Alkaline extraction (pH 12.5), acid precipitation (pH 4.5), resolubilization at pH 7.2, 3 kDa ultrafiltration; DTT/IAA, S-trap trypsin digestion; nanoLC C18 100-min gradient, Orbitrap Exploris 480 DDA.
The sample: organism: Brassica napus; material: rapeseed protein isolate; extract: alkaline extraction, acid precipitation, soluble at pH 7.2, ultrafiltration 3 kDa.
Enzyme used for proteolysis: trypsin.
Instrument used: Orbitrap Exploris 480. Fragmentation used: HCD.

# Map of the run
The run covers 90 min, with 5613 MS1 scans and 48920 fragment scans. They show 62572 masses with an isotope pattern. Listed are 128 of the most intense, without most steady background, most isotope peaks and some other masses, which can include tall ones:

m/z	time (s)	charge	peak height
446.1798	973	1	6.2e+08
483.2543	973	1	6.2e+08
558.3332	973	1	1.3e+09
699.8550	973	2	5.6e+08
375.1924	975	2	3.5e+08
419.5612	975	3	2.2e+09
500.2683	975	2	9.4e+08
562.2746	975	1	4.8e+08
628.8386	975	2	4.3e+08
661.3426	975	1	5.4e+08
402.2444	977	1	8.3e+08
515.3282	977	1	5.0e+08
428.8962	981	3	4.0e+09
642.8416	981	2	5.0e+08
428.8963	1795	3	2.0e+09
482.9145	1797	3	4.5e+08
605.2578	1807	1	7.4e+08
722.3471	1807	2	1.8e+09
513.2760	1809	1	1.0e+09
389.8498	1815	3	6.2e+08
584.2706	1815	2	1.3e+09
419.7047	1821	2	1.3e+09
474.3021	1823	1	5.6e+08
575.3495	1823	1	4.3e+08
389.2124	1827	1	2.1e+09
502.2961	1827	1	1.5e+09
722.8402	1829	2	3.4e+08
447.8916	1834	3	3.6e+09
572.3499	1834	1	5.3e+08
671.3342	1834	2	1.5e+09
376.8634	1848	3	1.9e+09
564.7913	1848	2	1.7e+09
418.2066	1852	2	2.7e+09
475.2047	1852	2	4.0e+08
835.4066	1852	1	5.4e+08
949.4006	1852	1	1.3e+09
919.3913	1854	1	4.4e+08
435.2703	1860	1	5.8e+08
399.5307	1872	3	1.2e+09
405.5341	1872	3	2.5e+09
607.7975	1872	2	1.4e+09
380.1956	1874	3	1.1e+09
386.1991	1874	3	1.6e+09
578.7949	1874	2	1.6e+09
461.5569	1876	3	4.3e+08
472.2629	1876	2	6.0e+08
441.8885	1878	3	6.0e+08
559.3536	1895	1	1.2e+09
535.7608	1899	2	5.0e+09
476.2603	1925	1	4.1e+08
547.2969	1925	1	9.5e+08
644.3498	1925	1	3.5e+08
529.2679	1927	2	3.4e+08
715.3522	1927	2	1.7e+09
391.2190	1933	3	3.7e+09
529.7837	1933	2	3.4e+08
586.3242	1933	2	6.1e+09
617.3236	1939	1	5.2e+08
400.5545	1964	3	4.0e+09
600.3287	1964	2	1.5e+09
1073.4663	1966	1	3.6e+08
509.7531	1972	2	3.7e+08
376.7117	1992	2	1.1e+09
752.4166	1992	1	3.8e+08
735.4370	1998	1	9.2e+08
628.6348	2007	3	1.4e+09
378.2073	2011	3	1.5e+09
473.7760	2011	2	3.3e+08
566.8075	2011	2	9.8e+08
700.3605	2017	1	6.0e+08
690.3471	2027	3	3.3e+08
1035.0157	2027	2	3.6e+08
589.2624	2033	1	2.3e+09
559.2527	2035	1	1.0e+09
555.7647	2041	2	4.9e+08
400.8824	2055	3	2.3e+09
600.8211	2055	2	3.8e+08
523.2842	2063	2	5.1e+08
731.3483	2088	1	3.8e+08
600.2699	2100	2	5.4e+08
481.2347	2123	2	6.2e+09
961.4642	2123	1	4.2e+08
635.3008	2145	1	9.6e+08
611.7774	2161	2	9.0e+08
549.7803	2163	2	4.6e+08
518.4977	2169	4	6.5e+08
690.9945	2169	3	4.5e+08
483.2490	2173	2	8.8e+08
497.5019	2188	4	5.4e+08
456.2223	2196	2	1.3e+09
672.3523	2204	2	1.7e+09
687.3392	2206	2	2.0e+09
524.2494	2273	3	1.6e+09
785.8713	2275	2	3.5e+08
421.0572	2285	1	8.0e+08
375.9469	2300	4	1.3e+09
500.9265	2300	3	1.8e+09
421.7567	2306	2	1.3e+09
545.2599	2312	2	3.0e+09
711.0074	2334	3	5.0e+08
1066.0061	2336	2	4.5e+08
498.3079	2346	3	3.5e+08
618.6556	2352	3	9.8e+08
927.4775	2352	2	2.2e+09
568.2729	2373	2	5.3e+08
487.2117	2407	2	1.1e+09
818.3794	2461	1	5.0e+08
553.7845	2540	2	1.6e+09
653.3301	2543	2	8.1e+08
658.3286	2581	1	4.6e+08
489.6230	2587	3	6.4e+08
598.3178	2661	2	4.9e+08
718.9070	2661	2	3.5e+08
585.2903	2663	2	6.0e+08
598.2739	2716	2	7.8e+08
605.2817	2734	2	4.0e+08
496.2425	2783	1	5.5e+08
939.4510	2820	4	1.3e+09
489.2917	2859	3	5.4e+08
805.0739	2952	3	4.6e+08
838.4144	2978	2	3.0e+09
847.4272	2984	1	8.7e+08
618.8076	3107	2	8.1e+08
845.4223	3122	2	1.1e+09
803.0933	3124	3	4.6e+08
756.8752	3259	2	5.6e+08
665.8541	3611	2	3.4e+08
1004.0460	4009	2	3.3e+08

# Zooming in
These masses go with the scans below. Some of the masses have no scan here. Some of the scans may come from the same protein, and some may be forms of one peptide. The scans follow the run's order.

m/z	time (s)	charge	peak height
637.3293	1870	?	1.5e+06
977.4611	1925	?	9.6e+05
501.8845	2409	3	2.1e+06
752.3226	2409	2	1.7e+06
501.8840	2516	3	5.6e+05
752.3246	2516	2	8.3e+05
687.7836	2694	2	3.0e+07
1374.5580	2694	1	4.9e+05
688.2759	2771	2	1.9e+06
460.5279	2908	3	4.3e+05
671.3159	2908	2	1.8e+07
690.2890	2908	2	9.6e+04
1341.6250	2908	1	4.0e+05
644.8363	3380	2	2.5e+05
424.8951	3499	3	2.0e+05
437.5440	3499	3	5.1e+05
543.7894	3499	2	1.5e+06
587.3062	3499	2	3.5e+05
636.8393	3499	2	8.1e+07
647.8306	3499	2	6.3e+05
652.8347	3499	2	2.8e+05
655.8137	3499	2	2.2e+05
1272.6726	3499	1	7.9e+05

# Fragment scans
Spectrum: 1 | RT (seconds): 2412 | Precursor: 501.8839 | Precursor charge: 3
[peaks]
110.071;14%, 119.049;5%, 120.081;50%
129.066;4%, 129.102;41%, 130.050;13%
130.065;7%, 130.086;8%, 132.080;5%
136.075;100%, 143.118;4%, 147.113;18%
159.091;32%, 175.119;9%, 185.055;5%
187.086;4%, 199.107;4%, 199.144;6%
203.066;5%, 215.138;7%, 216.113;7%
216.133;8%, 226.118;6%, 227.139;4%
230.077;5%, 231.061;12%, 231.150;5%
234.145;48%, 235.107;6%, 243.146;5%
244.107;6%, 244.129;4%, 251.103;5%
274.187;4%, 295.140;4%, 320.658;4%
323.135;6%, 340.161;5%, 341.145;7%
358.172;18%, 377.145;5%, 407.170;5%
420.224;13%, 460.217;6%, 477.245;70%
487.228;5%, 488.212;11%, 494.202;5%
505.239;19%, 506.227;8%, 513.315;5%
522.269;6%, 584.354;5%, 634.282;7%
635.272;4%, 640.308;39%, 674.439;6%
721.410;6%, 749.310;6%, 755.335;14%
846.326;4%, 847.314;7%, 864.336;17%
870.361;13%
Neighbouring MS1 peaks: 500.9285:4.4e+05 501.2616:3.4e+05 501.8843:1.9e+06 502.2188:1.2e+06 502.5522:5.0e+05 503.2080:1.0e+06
Sequence: KNDFEN[+0.9840]DYGWSK (near certain, 99%)
Source protein: BnaC04g15710D protein (BnaC04g15710D, A0A078FTS7)
Fragment annotation: 120.08 = imm F | 129.10 = y1-H2O | 130.09 = y1-NH3 | 136.08 = imm Y | 147.11 = y1 | 159.09 = imm W | 203.07 = int. N[+0.9840]D-CO | 216.11 = int. GW-CO | 216.13 = y2-H2O | 226.12 = b2-NH3 | 230.08 = int. ND | 231.06 = int. N[+0.9840]D | 234.15 = y2 | 243.15 = b2 | 244.11 = int. GW | 320.66 = y5(2+) | 340.16 = b3-H2O | 341.15 = b3-NH3 | 358.17 = b3 | 377.15 = int. NDF | 407.17 = int. YGW | 420.22 = y3 | 460.22 = y4-NH3 | 477.25 = y4 | 487.23 = b4-H2O | 488.21 = b4-NH3 | 494.20 = int. YGWS | 505.24 = b4 | 634.28 = b5 | 640.31 = y5 | 749.31 = b6 | 755.34 = y6 | 846.33 = b7-H2O | 847.31 = b7-NH3 | 864.34 = b7 | 870.36 = y7

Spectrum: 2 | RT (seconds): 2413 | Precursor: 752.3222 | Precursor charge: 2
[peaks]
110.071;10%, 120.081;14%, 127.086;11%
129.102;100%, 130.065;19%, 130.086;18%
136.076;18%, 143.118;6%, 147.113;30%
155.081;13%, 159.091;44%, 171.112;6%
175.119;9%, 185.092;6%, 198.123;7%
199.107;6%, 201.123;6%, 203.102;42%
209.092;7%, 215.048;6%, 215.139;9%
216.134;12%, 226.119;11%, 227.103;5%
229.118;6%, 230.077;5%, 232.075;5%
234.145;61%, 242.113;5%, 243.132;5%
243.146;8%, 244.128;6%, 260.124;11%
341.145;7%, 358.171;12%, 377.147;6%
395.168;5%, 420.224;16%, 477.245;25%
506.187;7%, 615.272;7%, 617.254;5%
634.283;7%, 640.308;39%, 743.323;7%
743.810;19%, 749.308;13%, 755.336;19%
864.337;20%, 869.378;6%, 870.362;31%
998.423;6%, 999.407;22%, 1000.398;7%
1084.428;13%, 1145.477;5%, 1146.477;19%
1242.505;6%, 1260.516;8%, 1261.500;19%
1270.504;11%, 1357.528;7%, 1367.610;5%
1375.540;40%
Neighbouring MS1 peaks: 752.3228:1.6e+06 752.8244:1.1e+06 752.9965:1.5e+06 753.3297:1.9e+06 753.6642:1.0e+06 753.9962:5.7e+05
The same neutral mass as scan 1, at another charge and at about the same time. The peaks in common include scan 1's b7, y1, y2, y3, y4, y5, y6 and y7.
Sequence: KNDFEN[+0.9840]DYGWSK (near certain, 99%)
Source protein: BnaC04g15710D protein (BnaC04g15710D, A0A078FTS7)
Fragment annotation: 120.08 = imm F | 129.10 = y1-H2O | 130.09 = y1-NH3 | 136.08 = imm Y | 147.11 = y1 | 159.09 = imm W | 216.13 = y2-H2O | 226.12 = b2-NH3 | 230.08 = int. ND | 234.15 = y2 | 243.15 = b2 | 341.15 = b3-NH3 | 358.17 = b3 | 377.15 = int. NDF | 420.22 = y3 | 477.25 = y4 | 506.19 = int. NDFE | 617.25 = b5-NH3 | 634.28 = b5 | 640.31 = y5 | 743.32 = parent-H2O(2+) | 743.81 = parent-NH3(2+) | 749.31 = b6 | 755.34 = y6 | 864.34 = b7 | 870.36 = y7 | 999.41 = y8 | 1084.43 = b9 | 1146.48 = y9 | 1242.51 = a10 | 1261.50 = y10 | 1270.50 = b10 | 1357.53 = b11 | 1375.54 = y11

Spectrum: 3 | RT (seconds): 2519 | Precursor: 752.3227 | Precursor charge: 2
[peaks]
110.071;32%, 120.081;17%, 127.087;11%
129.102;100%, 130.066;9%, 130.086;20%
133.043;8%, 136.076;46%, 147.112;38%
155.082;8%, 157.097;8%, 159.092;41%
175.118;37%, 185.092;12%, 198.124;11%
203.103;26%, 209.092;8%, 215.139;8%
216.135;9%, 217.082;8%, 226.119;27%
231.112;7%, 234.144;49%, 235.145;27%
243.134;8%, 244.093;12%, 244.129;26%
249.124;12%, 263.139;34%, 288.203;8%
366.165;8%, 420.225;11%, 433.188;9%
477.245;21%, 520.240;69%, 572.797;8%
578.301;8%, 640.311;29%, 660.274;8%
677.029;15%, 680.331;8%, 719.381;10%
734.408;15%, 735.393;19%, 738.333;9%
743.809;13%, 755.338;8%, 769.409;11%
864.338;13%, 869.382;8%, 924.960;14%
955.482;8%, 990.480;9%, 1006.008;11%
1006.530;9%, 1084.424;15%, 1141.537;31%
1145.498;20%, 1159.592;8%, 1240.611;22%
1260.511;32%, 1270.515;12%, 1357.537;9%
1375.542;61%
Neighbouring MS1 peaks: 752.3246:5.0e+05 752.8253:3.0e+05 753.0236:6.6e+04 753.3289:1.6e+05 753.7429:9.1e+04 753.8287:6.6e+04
The same neutral mass as scan 1, at another charge, but 2 min later. A modification may sit on another residue here, which would move the fragments between the two sites. Recurring here: that scan's b7, y1, y2, y3, y4, y5 and y6.
Sequence: KN[+0.9840]DFENDYGWSK (near certain, 99%)
Source protein: BnaC04g15710D protein (BnaC04g15710D, A0A078FTS7)
Fragment annotation: 120.08 = imm F | 129.10 = y1-H2O | 130.09 = y1-NH3 | 136.08 = imm Y | 147.11 = y1 | 159.09 = imm W | 216.14 = a2 | 226.12 = b2-H2O | 234.14 = y2 | 244.09 = int. EN | 244.13 = b2 | 420.23 = y3 | 477.25 = y4 | 640.31 = y5 | 743.81 = parent-NH3(2+) | 755.34 = y6 | 864.34 = b7 | 869.38 = y7 | 1084.42 = b9 | 1145.50 = y9 | 1260.51 = y10 | 1270.52 = b10 | 1357.54 = b11 | 1375.54 = y11

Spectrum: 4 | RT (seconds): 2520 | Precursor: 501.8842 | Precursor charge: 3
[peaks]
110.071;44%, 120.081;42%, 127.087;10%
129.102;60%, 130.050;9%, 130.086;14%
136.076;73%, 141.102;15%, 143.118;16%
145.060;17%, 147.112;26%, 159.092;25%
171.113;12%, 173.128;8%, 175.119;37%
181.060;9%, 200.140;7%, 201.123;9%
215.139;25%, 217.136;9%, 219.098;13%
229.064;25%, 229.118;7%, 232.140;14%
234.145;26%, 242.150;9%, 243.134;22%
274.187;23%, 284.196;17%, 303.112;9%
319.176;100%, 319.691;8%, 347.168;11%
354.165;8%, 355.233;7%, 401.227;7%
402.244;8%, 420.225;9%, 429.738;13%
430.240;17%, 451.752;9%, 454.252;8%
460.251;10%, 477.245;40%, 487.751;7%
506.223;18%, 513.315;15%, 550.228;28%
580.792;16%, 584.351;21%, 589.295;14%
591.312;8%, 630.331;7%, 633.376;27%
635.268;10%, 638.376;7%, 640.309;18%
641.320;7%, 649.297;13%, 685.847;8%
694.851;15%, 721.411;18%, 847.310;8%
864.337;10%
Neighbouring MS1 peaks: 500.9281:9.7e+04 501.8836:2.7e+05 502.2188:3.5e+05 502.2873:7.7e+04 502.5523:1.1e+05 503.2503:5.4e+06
The same neutral mass as scan 3, in a different charge state and at about the same time. Recurring here: scan 3's b7, y1, y2, y3, y4 and y5.
Sequence: KN[+0.9840]DFENDYGWSK (very likely, 95%)
Source protein: BnaC04g15710D protein (BnaC04g15710D, A0A078FTS7)
Fragment annotation: 120.08 = imm F | 129.10 = y1-H2O | 130.09 = y1-NH3 | 136.08 = imm Y | 147.11 = y1 | 159.09 = imm W | 234.15 = y2 | 420.23 = y3 | 477.25 = y4 | 506.22 = b4 | 635.27 = b5 | 640.31 = y5 | 847.31 = b7-NH3 | 864.34 = b7

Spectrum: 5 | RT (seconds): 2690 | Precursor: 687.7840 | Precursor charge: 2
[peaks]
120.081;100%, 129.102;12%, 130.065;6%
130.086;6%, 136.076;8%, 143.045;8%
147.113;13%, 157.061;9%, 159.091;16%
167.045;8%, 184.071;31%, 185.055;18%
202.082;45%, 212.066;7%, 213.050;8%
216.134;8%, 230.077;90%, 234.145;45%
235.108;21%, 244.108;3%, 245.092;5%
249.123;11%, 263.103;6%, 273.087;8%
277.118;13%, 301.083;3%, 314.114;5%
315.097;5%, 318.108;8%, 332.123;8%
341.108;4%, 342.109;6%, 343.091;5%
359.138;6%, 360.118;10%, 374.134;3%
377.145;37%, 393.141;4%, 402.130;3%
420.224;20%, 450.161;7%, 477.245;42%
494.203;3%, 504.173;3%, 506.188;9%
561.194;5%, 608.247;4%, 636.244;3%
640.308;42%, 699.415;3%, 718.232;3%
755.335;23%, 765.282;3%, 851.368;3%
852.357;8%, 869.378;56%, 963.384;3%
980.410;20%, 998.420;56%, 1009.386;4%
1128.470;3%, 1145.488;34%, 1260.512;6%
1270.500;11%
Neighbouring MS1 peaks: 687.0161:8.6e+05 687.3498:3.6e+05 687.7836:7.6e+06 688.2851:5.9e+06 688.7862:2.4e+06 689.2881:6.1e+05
Relative to scan 2, this peptide measures about 129.08 Da lighter. Shared peaks include that scan's y1, y2, y3, y4, y5 and y6.
Sequence: NDFENDYGWSK (near certain, 99%)
Source protein: BnaC04g15710D protein (BnaC04g15710D, A0A078FTS7)
Fragment annotation: 120.08 = imm F | 129.10 = y1-H2O | 130.09 = y1-NH3 | 136.08 = imm Y | 147.11 = y1 | 159.09 = imm W | 202.08 = a2 | 212.07 = b2-H2O | 213.05 = b2-NH3 | 216.13 = y2-H2O | 230.08 = b2 | 234.15 = y2 | 235.11 = int. DF-CO | 244.11 = int. GW | 249.12 = int. FE-CO | 263.10 = int. DF | 277.12 = int. FE | 359.14 = b3-H2O | 360.12 = b3-NH3 | 377.15 = b3 | 393.14 = int. NDY | 420.22 = y3 | 450.16 = int. NDYG | 477.25 = y4 | 494.20 = int. YGWS | 506.19 = b4 | 640.31 = y5 | 718.23 = b6-NH3 | 755.34 = y6 | 851.37 = y7-H2O | 852.36 = y7-NH3 | 869.38 = y7 | 980.41 = y8-H2O | 998.42 = y8 | 1128.47 = y9-NH3 | 1145.49 = y9 | 1260.51 = y10

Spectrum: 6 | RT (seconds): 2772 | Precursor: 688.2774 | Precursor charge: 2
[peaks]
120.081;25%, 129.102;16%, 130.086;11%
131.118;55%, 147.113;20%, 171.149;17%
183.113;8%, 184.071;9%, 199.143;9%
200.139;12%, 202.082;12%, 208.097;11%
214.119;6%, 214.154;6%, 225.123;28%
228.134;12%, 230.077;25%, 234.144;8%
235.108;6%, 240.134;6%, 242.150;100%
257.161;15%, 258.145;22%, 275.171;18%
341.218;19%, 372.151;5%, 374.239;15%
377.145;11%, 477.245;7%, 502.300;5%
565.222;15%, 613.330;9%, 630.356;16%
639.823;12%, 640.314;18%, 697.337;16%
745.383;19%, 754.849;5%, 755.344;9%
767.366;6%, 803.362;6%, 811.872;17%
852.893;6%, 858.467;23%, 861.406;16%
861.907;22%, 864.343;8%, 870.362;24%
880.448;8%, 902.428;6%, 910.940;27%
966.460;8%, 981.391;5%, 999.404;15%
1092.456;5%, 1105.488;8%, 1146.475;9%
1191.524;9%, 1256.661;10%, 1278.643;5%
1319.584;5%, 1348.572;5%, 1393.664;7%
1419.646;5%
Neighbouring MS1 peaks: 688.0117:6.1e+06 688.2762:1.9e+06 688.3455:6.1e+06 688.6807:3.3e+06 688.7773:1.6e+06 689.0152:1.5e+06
Relative to scan 5, the neutral mass is about 0.99 Da heavier. The peaks in common include that scan's b2, b3, y1, y2, y4 and y5. Shifted by that mass: that scan's y7 to 870.36, y8 to 999.40, y9 to 1146.48.
Sequence: NDFEN[+0.9840]DYGWSK (near certain, 99%)
Source protein: BnaC04g15710D protein (BnaC04g15710D, A0A078FTS7)
Fragment annotation: 120.08 = imm F | 129.10 = y1-H2O | 130.09 = y1-NH3 | 147.11 = y1 | 202.08 = a2 | 230.08 = b2 | 234.14 = y2 | 377.15 = b3 | 477.25 = y4 | 565.22 = y9-NH3(2+) | 640.31 = y5 | 870.36 = y7 | 981.39 = y8-H2O | 999.40 = y8 | 1146.48 = y9

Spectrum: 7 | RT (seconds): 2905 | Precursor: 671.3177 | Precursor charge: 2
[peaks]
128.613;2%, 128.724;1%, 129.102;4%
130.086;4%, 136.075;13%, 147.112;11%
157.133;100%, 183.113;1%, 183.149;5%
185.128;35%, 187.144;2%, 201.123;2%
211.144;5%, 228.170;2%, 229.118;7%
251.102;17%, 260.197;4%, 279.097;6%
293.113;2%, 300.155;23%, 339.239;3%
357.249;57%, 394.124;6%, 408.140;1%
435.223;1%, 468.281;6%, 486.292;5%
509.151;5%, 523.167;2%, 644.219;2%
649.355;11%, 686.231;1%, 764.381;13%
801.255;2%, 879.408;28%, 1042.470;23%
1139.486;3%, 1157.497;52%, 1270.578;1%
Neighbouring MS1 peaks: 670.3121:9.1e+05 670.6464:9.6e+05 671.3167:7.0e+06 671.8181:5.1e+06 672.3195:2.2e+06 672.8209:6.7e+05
Sequence: ALDYDDYEPLK (near certain, 99%)
Source protein: BnaC04g15710D protein (BnaC04g15710D, A0A078FTS7)
Fragment annotation: 129.10 = y1-H2O | 130.09 = y1-NH3 | 136.08 = imm Y | 147.11 = y1 | 157.13 = a2 | 183.15 = int. PL-CO | 185.13 = b2 | 201.12 = int. LD-CO | 211.14 = int. PL | 229.12 = int. LD | 251.10 = int. DY-CO | 260.20 = y2 | 279.10 = int. DY | 293.11 = int. YE | 300.16 = b3 | 339.24 = y3-H2O | 357.25 = y3 | 394.12 = int. DYD | 408.14 = int. DYE | 468.28 = y4-H2O | 486.29 = y4 | 509.15 = int. DYDD | 523.17 = int. DDYE | 649.36 = y5 | 764.38 = y6 | 879.41 = y7 | 1042.47 = y8 | 1139.49 = y9-H2O | 1157.50 = y9 | 1270.58 = y10

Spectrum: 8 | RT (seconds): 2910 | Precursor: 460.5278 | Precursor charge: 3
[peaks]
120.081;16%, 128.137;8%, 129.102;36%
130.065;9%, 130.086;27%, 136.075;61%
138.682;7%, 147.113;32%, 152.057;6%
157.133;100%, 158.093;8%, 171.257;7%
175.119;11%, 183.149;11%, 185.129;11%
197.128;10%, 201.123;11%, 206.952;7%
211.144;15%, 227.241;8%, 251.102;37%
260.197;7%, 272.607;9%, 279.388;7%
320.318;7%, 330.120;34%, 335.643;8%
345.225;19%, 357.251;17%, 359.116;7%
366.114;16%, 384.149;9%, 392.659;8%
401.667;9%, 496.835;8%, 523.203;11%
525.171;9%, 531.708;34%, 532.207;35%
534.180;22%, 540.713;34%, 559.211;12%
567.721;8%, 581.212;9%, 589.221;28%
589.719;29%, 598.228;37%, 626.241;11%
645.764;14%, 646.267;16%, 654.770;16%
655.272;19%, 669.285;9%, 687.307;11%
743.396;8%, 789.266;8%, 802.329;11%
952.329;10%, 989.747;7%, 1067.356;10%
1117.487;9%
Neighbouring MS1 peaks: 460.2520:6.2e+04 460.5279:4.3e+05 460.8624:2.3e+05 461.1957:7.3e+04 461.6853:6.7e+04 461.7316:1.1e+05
Compared with scan 7, the neutral mass is about 37.94 Da heavier. Shared peaks include scan 7's b2, y1, y2 and y3. Moved by the same mass: that scan's y5 to 687.31, y6 to 802.33.
Sequence: ALDYDDYEPLK plus a calcium ion in place of two protons (+37.947 Da), site not determined (very likely, 90%)
Source protein: BnaC04g15710D protein (BnaC04g15710D, A0A078FTS7)
Fragment annotation: 129.10 = y1-H2O | 130.09 = y1-NH3 | 136.08 = imm Y | 147.11 = y1 | 157.13 = a2 | 183.15 = int. PL-CO | 185.13 = b2 | 211.14 = int. PL | 260.20 = y2 | 335.64 = y5-NH3(2+) | 357.25 = y3 | 392.66 = y6-H2O(2+) | 401.67 = y6(2+) | 531.71 = y8-H2O(2+) | 532.21 = y8-H2O(2+) isotope | 540.71 = y8(2+) | 589.22 = y9-H2O(2+) | 589.72 = y9-NH3(2+) | 598.23 = y9(2+) | 645.76 = y10-H2O(2+) | 646.27 = y10-H2O(2+) isotope | 654.77 = y10(2+) | 655.27 = y10(2+) isotope | 687.31 = y5 | 802.33 = y6

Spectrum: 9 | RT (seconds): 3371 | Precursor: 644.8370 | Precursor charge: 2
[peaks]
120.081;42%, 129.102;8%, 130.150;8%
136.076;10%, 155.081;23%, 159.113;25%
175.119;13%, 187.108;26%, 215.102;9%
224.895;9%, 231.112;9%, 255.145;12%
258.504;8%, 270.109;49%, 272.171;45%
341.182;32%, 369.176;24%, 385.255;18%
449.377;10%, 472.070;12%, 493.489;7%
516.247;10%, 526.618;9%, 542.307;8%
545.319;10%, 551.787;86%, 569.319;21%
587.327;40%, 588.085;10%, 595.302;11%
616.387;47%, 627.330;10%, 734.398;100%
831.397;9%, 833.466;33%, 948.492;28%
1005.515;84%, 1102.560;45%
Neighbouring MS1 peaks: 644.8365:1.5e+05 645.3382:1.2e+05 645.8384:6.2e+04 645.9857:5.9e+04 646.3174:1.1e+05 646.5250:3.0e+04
Sequence: VSPGDVFW[+15.9949]IPR (very likely, 90%)
Source protein: BnaC04g15710D protein (BnaC04g15710D, A0A078FTS7)
Fragment annotation: 120.08 = imm F | 155.08 = int. PG | 159.11 = a2 | 175.12 = y1 | 187.11 = b2 | 215.10 = int. DV | 255.15 = y2-NH3 | 270.11 = int. PGD | 272.17 = y2 | 341.18 = b4 | 369.18 = int. PGDV | 385.26 = y3 | 516.25 = int. PGDVF | 551.79 = y9(2+) | 569.32 = y4-H2O | 587.33 = y4 | 595.30 = y10(2+) | 734.40 = y5 | 833.47 = y6 | 948.49 = y7 | 1005.52 = y8 | 1102.56 = y9

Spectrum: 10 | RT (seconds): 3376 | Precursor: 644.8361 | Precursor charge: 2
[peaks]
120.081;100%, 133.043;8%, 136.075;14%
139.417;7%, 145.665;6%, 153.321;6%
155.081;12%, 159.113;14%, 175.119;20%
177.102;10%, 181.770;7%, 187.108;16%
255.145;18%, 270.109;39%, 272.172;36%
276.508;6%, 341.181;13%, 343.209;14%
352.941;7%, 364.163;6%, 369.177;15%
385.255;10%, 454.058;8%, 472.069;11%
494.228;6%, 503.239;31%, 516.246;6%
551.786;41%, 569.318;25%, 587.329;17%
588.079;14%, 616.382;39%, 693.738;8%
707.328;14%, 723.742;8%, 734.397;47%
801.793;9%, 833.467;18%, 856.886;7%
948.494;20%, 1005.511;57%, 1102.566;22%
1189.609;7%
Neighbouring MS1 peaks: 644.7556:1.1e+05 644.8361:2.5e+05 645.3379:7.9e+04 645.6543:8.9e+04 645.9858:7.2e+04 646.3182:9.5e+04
Same precursor as scan 9 and at about the same time. Shared peaks include scan 9's y3, y4, y5, y6, y7, y8, y9 and y9(2+).
Sequence: VSPGDVFW[+15.9949]IPR (very likely, 90%)
Source protein: BnaC04g15710D protein (BnaC04g15710D, A0A078FTS7)
Fragment annotation: 120.08 = imm F | 155.08 = int. PG | 159.11 = a2 | 175.12 = y1 | 187.11 = b2 | 255.15 = y2-NH3 | 270.11 = int. PGD | 272.17 = y2 | 341.18 = b4 | 369.18 = int. PGDV | 385.26 = y3 | 516.25 = int. PGDVF | 551.79 = y9(2+) | 569.32 = y4-H2O | 587.33 = y4 | 734.40 = y5 | 833.47 = y6 | 948.49 = y7 | 1005.51 = y8 | 1102.57 = y9 | 1189.61 = y10

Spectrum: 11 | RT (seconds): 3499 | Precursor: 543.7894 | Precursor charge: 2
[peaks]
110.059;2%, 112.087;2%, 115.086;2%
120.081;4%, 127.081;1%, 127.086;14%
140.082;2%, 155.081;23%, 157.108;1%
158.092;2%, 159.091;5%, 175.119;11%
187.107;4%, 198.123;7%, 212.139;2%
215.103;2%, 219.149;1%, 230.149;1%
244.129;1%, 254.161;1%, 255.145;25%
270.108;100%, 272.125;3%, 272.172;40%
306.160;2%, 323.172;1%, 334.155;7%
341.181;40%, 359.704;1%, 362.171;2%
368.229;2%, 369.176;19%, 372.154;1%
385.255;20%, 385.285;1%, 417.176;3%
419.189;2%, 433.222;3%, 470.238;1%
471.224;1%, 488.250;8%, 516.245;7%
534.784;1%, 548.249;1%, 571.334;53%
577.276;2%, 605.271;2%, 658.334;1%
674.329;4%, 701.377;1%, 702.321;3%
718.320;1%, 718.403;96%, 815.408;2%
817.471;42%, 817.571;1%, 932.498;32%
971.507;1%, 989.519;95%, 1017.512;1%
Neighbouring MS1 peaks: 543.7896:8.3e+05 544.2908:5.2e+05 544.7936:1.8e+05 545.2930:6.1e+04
Compared with scan 10, the neutral mass is about 202.09 Da lighter. The peaks in common include that scan's y1, y2 and y3.
Sequence: PGDVFWIPR (near certain, 99%)
Source protein: BnaC04g15710D protein (BnaC04g15710D, A0A078FTS7)
Fragment annotation: 112.09 = imm R-NH3 | 120.08 = imm F | 127.09 = a2 | 155.08 = b2 | 157.11 = y1-H2O | 158.09 = y1-NH3 | 159.09 = imm W | 175.12 = y1 | 187.11 = int. DV-CO | 215.10 = int. DV | 254.16 = y2-H2O | 255.15 = y2-NH3 | 270.11 = b3 | 272.13 = int. GDV | 272.17 = y2 | 306.16 = int. FW-CO | 334.16 = int. FW | 341.18 = a4 | 359.70 = y5(2+) | 362.17 = int. DVF | 368.23 = y3-NH3 | 369.18 = b4 | 385.26 = y3 | 419.19 = int. GDVF | 433.22 = int. VFW | 488.25 = a5 | 516.25 = b5 | 534.78 = parent-H2O(2+) | 548.25 = int. DVFW | 571.33 = y4 | 674.33 = a6 | 701.38 = y5-NH3 | 702.32 = b6 | 718.40 = y5 | 815.41 = b7 | 817.47 = y6 | 932.50 = y7 | 971.51 = y8-H2O | 989.52 = y8

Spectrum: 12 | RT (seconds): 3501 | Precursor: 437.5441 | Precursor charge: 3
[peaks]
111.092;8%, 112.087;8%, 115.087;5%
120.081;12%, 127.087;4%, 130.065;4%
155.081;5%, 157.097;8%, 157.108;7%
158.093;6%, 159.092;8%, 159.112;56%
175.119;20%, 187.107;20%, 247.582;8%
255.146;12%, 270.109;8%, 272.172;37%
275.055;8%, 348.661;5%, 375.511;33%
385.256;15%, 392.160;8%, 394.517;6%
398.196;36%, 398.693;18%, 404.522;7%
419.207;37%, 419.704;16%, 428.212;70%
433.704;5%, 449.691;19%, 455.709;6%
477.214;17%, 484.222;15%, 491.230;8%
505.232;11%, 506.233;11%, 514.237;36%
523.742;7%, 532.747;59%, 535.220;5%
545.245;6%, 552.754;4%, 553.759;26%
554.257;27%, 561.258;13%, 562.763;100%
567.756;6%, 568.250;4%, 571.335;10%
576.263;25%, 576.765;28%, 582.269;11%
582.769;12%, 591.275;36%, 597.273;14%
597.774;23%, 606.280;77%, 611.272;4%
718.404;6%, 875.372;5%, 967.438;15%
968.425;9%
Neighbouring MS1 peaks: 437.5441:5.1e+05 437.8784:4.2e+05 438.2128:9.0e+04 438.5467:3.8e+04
Against scan 9, the neutral mass is about 21.95 Da heavier. Shared peaks include that scan's b2, y1, y2 and y3. Moved by the same mass, divided by the ion's charge: that scan's y9(2+) to 562.76, y10(2+) to 606.28.
Sequence: VSPGDVFWIPR and a calcium ion in place of two protons (+37.947 Da), position not fixed by the fragments (very likely, 90%)
Source protein: BnaC04g15710D protein (BnaC04g15710D, A0A078FTS7)
Fragment annotation: 112.09 = imm R-NH3 | 120.08 = imm F | 127.09 = int. PG-CO | 155.08 = int. PG | 157.11 = y1-H2O | 158.09 = y1-NH3 | 159.09 = imm W | 159.11 = a2 | 175.12 = y1 | 187.11 = b2 | 255.15 = y2-NH3 | 272.17 = y2 | 375.51 = y9(3+) | 385.26 = y3 | 404.52 = y10(3+) | 477.21 = y7-NH3(2+) | 505.23 = y8-H2O(2+) | 514.24 = y8(2+) | 553.76 = y9-H2O(2+) | 554.26 = y9-H2O(2+) isotope | 562.76 = y9(2+) | 571.34 = y4 | 597.27 = y10-H2O(2+) | 606.28 = y10(2+) | 718.40 = y5

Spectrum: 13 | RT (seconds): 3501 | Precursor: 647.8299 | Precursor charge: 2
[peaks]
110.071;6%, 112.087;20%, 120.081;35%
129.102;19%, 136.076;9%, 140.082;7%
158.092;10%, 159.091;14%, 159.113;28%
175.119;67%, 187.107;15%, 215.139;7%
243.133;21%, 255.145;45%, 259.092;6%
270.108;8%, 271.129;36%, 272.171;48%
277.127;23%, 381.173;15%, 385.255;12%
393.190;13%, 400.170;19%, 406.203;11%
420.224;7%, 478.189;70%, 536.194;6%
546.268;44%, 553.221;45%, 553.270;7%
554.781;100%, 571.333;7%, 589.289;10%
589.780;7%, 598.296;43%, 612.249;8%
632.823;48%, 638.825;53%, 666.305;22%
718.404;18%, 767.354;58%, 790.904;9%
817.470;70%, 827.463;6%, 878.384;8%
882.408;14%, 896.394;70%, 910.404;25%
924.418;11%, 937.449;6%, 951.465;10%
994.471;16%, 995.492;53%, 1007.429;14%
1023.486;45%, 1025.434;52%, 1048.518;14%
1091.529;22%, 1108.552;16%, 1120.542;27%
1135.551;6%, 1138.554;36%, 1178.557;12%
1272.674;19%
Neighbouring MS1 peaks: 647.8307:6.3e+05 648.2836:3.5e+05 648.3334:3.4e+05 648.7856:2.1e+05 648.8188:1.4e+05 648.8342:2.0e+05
Compared with scan 9, the neutral mass is about 5.99 Da heavier. The peaks in common include that scan's b2, y1, y2 and y3. Shifted by that mass, divided by the ion's charge: scan 9's y9 to 1108.55, y9(2+) to 554.78, y10(2+) to 598.30.
Sequence: VSPGDVFWIPR plus a sodium ion in place of a proton (+21.982 Da), site not determined (very likely, 90%)
Source protein: BnaC04g15710D protein (BnaC04g15710D, A0A078FTS7)
Fragment annotation: 112.09 = imm R-NH3 | 120.08 = imm F | 158.09 = y1-NH3 | 159.09 = imm W | 159.11 = a2 | 175.12 = y1 | 187.11 = b2 | 255.15 = y2-NH3 | 272.17 = y2 | 385.26 = y3 | 478.19 = b5 | 546.27 = y9-NH3(2+) | 554.78 = y9(2+) | 571.33 = y4 | 589.29 = y10-H2O(2+) | 589.78 = y10-NH3(2+) | 598.30 = y10(2+) | 638.83 = parent-H2O(2+) | 718.40 = y5 | 817.47 = y6 | 882.41 = a8 | 910.40 = b8 | 937.45 = y7-NH3 | 994.47 = y8-NH3 | 995.49 = a9 | 1023.49 = b9 | 1091.53 = y9-NH3 | 1108.55 = y9 | 1120.54 = b10 | 1178.56 = y10-NH3

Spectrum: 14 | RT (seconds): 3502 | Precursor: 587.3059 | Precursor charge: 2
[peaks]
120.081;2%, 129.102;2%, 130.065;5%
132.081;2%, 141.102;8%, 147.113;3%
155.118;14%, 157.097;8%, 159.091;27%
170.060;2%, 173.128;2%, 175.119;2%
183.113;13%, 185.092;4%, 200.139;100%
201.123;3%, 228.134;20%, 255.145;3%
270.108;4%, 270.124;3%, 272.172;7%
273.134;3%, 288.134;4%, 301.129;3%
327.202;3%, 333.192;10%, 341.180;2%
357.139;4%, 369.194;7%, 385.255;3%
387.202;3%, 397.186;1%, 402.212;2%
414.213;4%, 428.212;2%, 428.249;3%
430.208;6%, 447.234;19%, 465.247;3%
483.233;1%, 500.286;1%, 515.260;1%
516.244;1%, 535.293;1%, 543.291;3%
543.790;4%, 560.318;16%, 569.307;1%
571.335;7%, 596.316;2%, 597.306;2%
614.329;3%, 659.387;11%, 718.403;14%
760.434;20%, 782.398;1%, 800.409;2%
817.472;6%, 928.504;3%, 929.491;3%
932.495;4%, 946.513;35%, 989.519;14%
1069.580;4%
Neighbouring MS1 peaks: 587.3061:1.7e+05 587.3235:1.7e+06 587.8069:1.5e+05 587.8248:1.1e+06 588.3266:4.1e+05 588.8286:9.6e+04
Compared with scan 11, the neutral mass is about 87.03 Da heavier. The two peak together, so the shorter may have broken off the longer in the ion source. Recurring here: that scan's y1, y2, y3, y4, y5, y6, y7 and y8. Shifted by that mass: that scan's b3 to 357.14 (b4 here).
Sequence: SPGDVFWIPR (near certain, 99%)
Source protein: BnaC04g15710D protein (BnaC04g15710D, A0A078FTS7)
Fragment annotation: 120.08 = imm F | 157.10 = a2 | 159.09 = imm W | 175.12 = y1 | 185.09 = b2 | 255.15 = y2-NH3 | 270.11 = int. PGD | 272.17 = y2 | 357.14 = b4 | 385.26 = y3 | 516.24 = int. PGDVF | 543.79 = y9(2+) | 571.34 = y4 | 718.40 = y5 | 817.47 = y6 | 932.50 = y7 | 989.52 = y8

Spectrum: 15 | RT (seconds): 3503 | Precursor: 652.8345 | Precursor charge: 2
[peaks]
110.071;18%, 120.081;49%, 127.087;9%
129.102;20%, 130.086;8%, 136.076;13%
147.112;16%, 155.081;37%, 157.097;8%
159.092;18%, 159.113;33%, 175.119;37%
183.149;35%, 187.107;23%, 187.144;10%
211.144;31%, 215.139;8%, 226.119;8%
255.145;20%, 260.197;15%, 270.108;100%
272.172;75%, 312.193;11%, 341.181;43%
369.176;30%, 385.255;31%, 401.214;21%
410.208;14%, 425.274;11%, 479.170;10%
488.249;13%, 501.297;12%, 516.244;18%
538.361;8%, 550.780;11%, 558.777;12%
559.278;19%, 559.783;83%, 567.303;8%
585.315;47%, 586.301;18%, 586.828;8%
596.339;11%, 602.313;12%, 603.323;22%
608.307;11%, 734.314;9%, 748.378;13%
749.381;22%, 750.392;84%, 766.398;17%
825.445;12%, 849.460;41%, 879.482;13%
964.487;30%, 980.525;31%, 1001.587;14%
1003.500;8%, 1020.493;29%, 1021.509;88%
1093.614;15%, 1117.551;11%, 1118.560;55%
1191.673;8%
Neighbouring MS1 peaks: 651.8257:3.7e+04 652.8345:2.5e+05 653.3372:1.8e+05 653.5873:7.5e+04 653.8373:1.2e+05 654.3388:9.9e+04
Relative to scan 12, this peptide measures about 5.96 Da lighter. Shared peaks include that scan's b2, y1, y2 and y3. Moved by the same mass, divided by the ion's charge: scan 12's y9(2+) to 559.78.
Sequence: VSPGDVFW[+31.9898]IPR (very likely, 90%)
Source protein: BnaC04g15710D protein (BnaC04g15710D, A0A078FTS7)
Fragment annotation: 120.08 = imm F | 127.09 = int. PG-CO | 155.08 = int. PG | 159.09 = imm W | 159.11 = a2 | 175.12 = y1 | 183.15 = int. IP-CO | 187.11 = b2 | 211.14 = int. IP | 255.15 = y2-NH3 | 270.11 = int. PGD | 272.17 = y2 | 341.18 = b4 | 369.18 = int. PGDV | 385.26 = y3 | 516.24 = int. PGDVF | 550.78 = y9-H2O(2+) | 559.78 = y9(2+) | 585.32 = y4-H2O | 586.30 = y4-NH3 | 603.32 = y4 | 734.31 = int. PGDVFW[+31.9898] | 750.39 = y5 | 849.46 = y6 | 964.49 = y7 | 1003.50 = y8-H2O | 1021.51 = y8 | 1118.56 = y9

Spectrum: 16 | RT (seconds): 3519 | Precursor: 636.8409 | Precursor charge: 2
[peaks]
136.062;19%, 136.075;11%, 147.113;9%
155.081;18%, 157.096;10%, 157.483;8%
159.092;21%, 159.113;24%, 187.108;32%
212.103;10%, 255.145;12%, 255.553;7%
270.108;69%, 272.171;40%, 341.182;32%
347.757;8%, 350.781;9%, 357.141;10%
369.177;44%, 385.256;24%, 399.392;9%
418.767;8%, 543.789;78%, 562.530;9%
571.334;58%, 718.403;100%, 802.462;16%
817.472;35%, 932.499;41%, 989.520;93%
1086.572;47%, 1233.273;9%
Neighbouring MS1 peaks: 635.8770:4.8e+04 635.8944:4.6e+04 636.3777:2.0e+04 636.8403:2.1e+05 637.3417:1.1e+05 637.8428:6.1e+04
Against scan 10, this peptide measures about 15.99 Da lighter. The peaks in common include that scan's b2, b4, y2 and y3. Moved by the same mass: scan 10's y4 to 571.33, y5 to 718.40, y6 to 817.47, y7 to 932.50, y8 to 989.52.
Sequence: VSPGDVFWIPR (near certain, 99%)
Source protein: BnaC04g15710D protein (BnaC04g15710D, A0A078FTS7)
Fragment annotation: 155.08 = int. PG | 159.09 = imm W | 159.11 = a2 | 187.11 = b2 | 255.15 = y2-NH3 | 270.11 = int. PGD | 272.17 = y2 | 341.18 = b4 | 357.14 = int. SPGD | 369.18 = int. PGDV | 385.26 = y3 | 543.79 = y9(2+) | 571.33 = y4 | 718.40 = y5 | 817.47 = y6 | 932.50 = y7 | 989.52 = y8 | 1086.57 = y9

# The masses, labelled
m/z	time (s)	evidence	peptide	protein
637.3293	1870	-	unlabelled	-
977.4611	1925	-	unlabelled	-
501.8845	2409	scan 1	KNDFEN[+0.9840]DYGWSK	BnaC04g15710D protein (A0A078FTS7)
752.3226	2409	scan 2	KNDFEN[+0.9840]DYGWSK	BnaC04g15710D protein (A0A078FTS7)
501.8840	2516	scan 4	KN[+0.9840]DFENDYGWSK	BnaC04g15710D protein (A0A078FTS7)
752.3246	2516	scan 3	KN[+0.9840]DFENDYGWSK	BnaC04g15710D protein (A0A078FTS7)
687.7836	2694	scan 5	NDFENDYGWSK	BnaC04g15710D protein (A0A078FTS7)
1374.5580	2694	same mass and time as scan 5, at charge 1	NDFENDYGWSK	BnaC04g15710D protein (A0A078FTS7)
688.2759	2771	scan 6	NDFEN[+0.9840]DYGWSK	BnaC04g15710D protein (A0A078FTS7)
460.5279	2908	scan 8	ALDYDDYEPLK with a calcium ion in place of two protons (+37.947 Da) (unlocalised)	BnaC04g15710D protein (A0A078FTS7)
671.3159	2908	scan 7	ALDYDDYEPLK	BnaC04g15710D protein (A0A078FTS7)
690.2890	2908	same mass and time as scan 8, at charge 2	ALDYDDYEPLK with a calcium ion in place of two protons (+37.947 Da); the site is not settled	BnaC04g15710D protein (A0A078FTS7)
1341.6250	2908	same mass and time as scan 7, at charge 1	ALDYDDYEPLK	BnaC04g15710D protein (A0A078FTS7)
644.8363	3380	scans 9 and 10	VSPGDVFW[+15.9949]IPR	BnaC04g15710D protein (A0A078FTS7)
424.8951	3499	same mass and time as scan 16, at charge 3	VSPGDVFWIPR	BnaC04g15710D protein (A0A078FTS7)
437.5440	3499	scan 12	VSPGDVFWIPR plus a calcium ion in place of two protons (+37.947 Da), site not determined	BnaC04g15710D protein (A0A078FTS7)
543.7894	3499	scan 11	PGDVFWIPR	BnaC04g15710D protein (A0A078FTS7)
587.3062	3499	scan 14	SPGDVFWIPR	BnaC04g15710D protein (A0A078FTS7)
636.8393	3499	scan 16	VSPGDVFWIPR	BnaC04g15710D protein (A0A078FTS7)
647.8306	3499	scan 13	VSPGDVFWIPR with a sodium ion in place of a proton (+21.982 Da) (unlocalised)	BnaC04g15710D protein (A0A078FTS7)
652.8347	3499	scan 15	VSPGDVFW[+31.9898]IPR	BnaC04g15710D protein (A0A078FTS7)
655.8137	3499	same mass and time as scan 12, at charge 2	VSPGDVFWIPR + a calcium ion in place of two protons (+37.947 Da) (site open)	BnaC04g15710D protein (A0A078FTS7)
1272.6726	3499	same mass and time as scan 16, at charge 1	VSPGDVFWIPR	BnaC04g15710D protein (A0A078FTS7)

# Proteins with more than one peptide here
- Scans 1, 2, 3, 4, 5, 6, 7, 8, 9, 10, 11, 12, 13, 14, 15 and 16: 6 peptides of BnaC04g15710D protein (BnaC04g15710D, A0A078FTS7). These scans cover residues 294-316 and 369-379 of its 472 residues.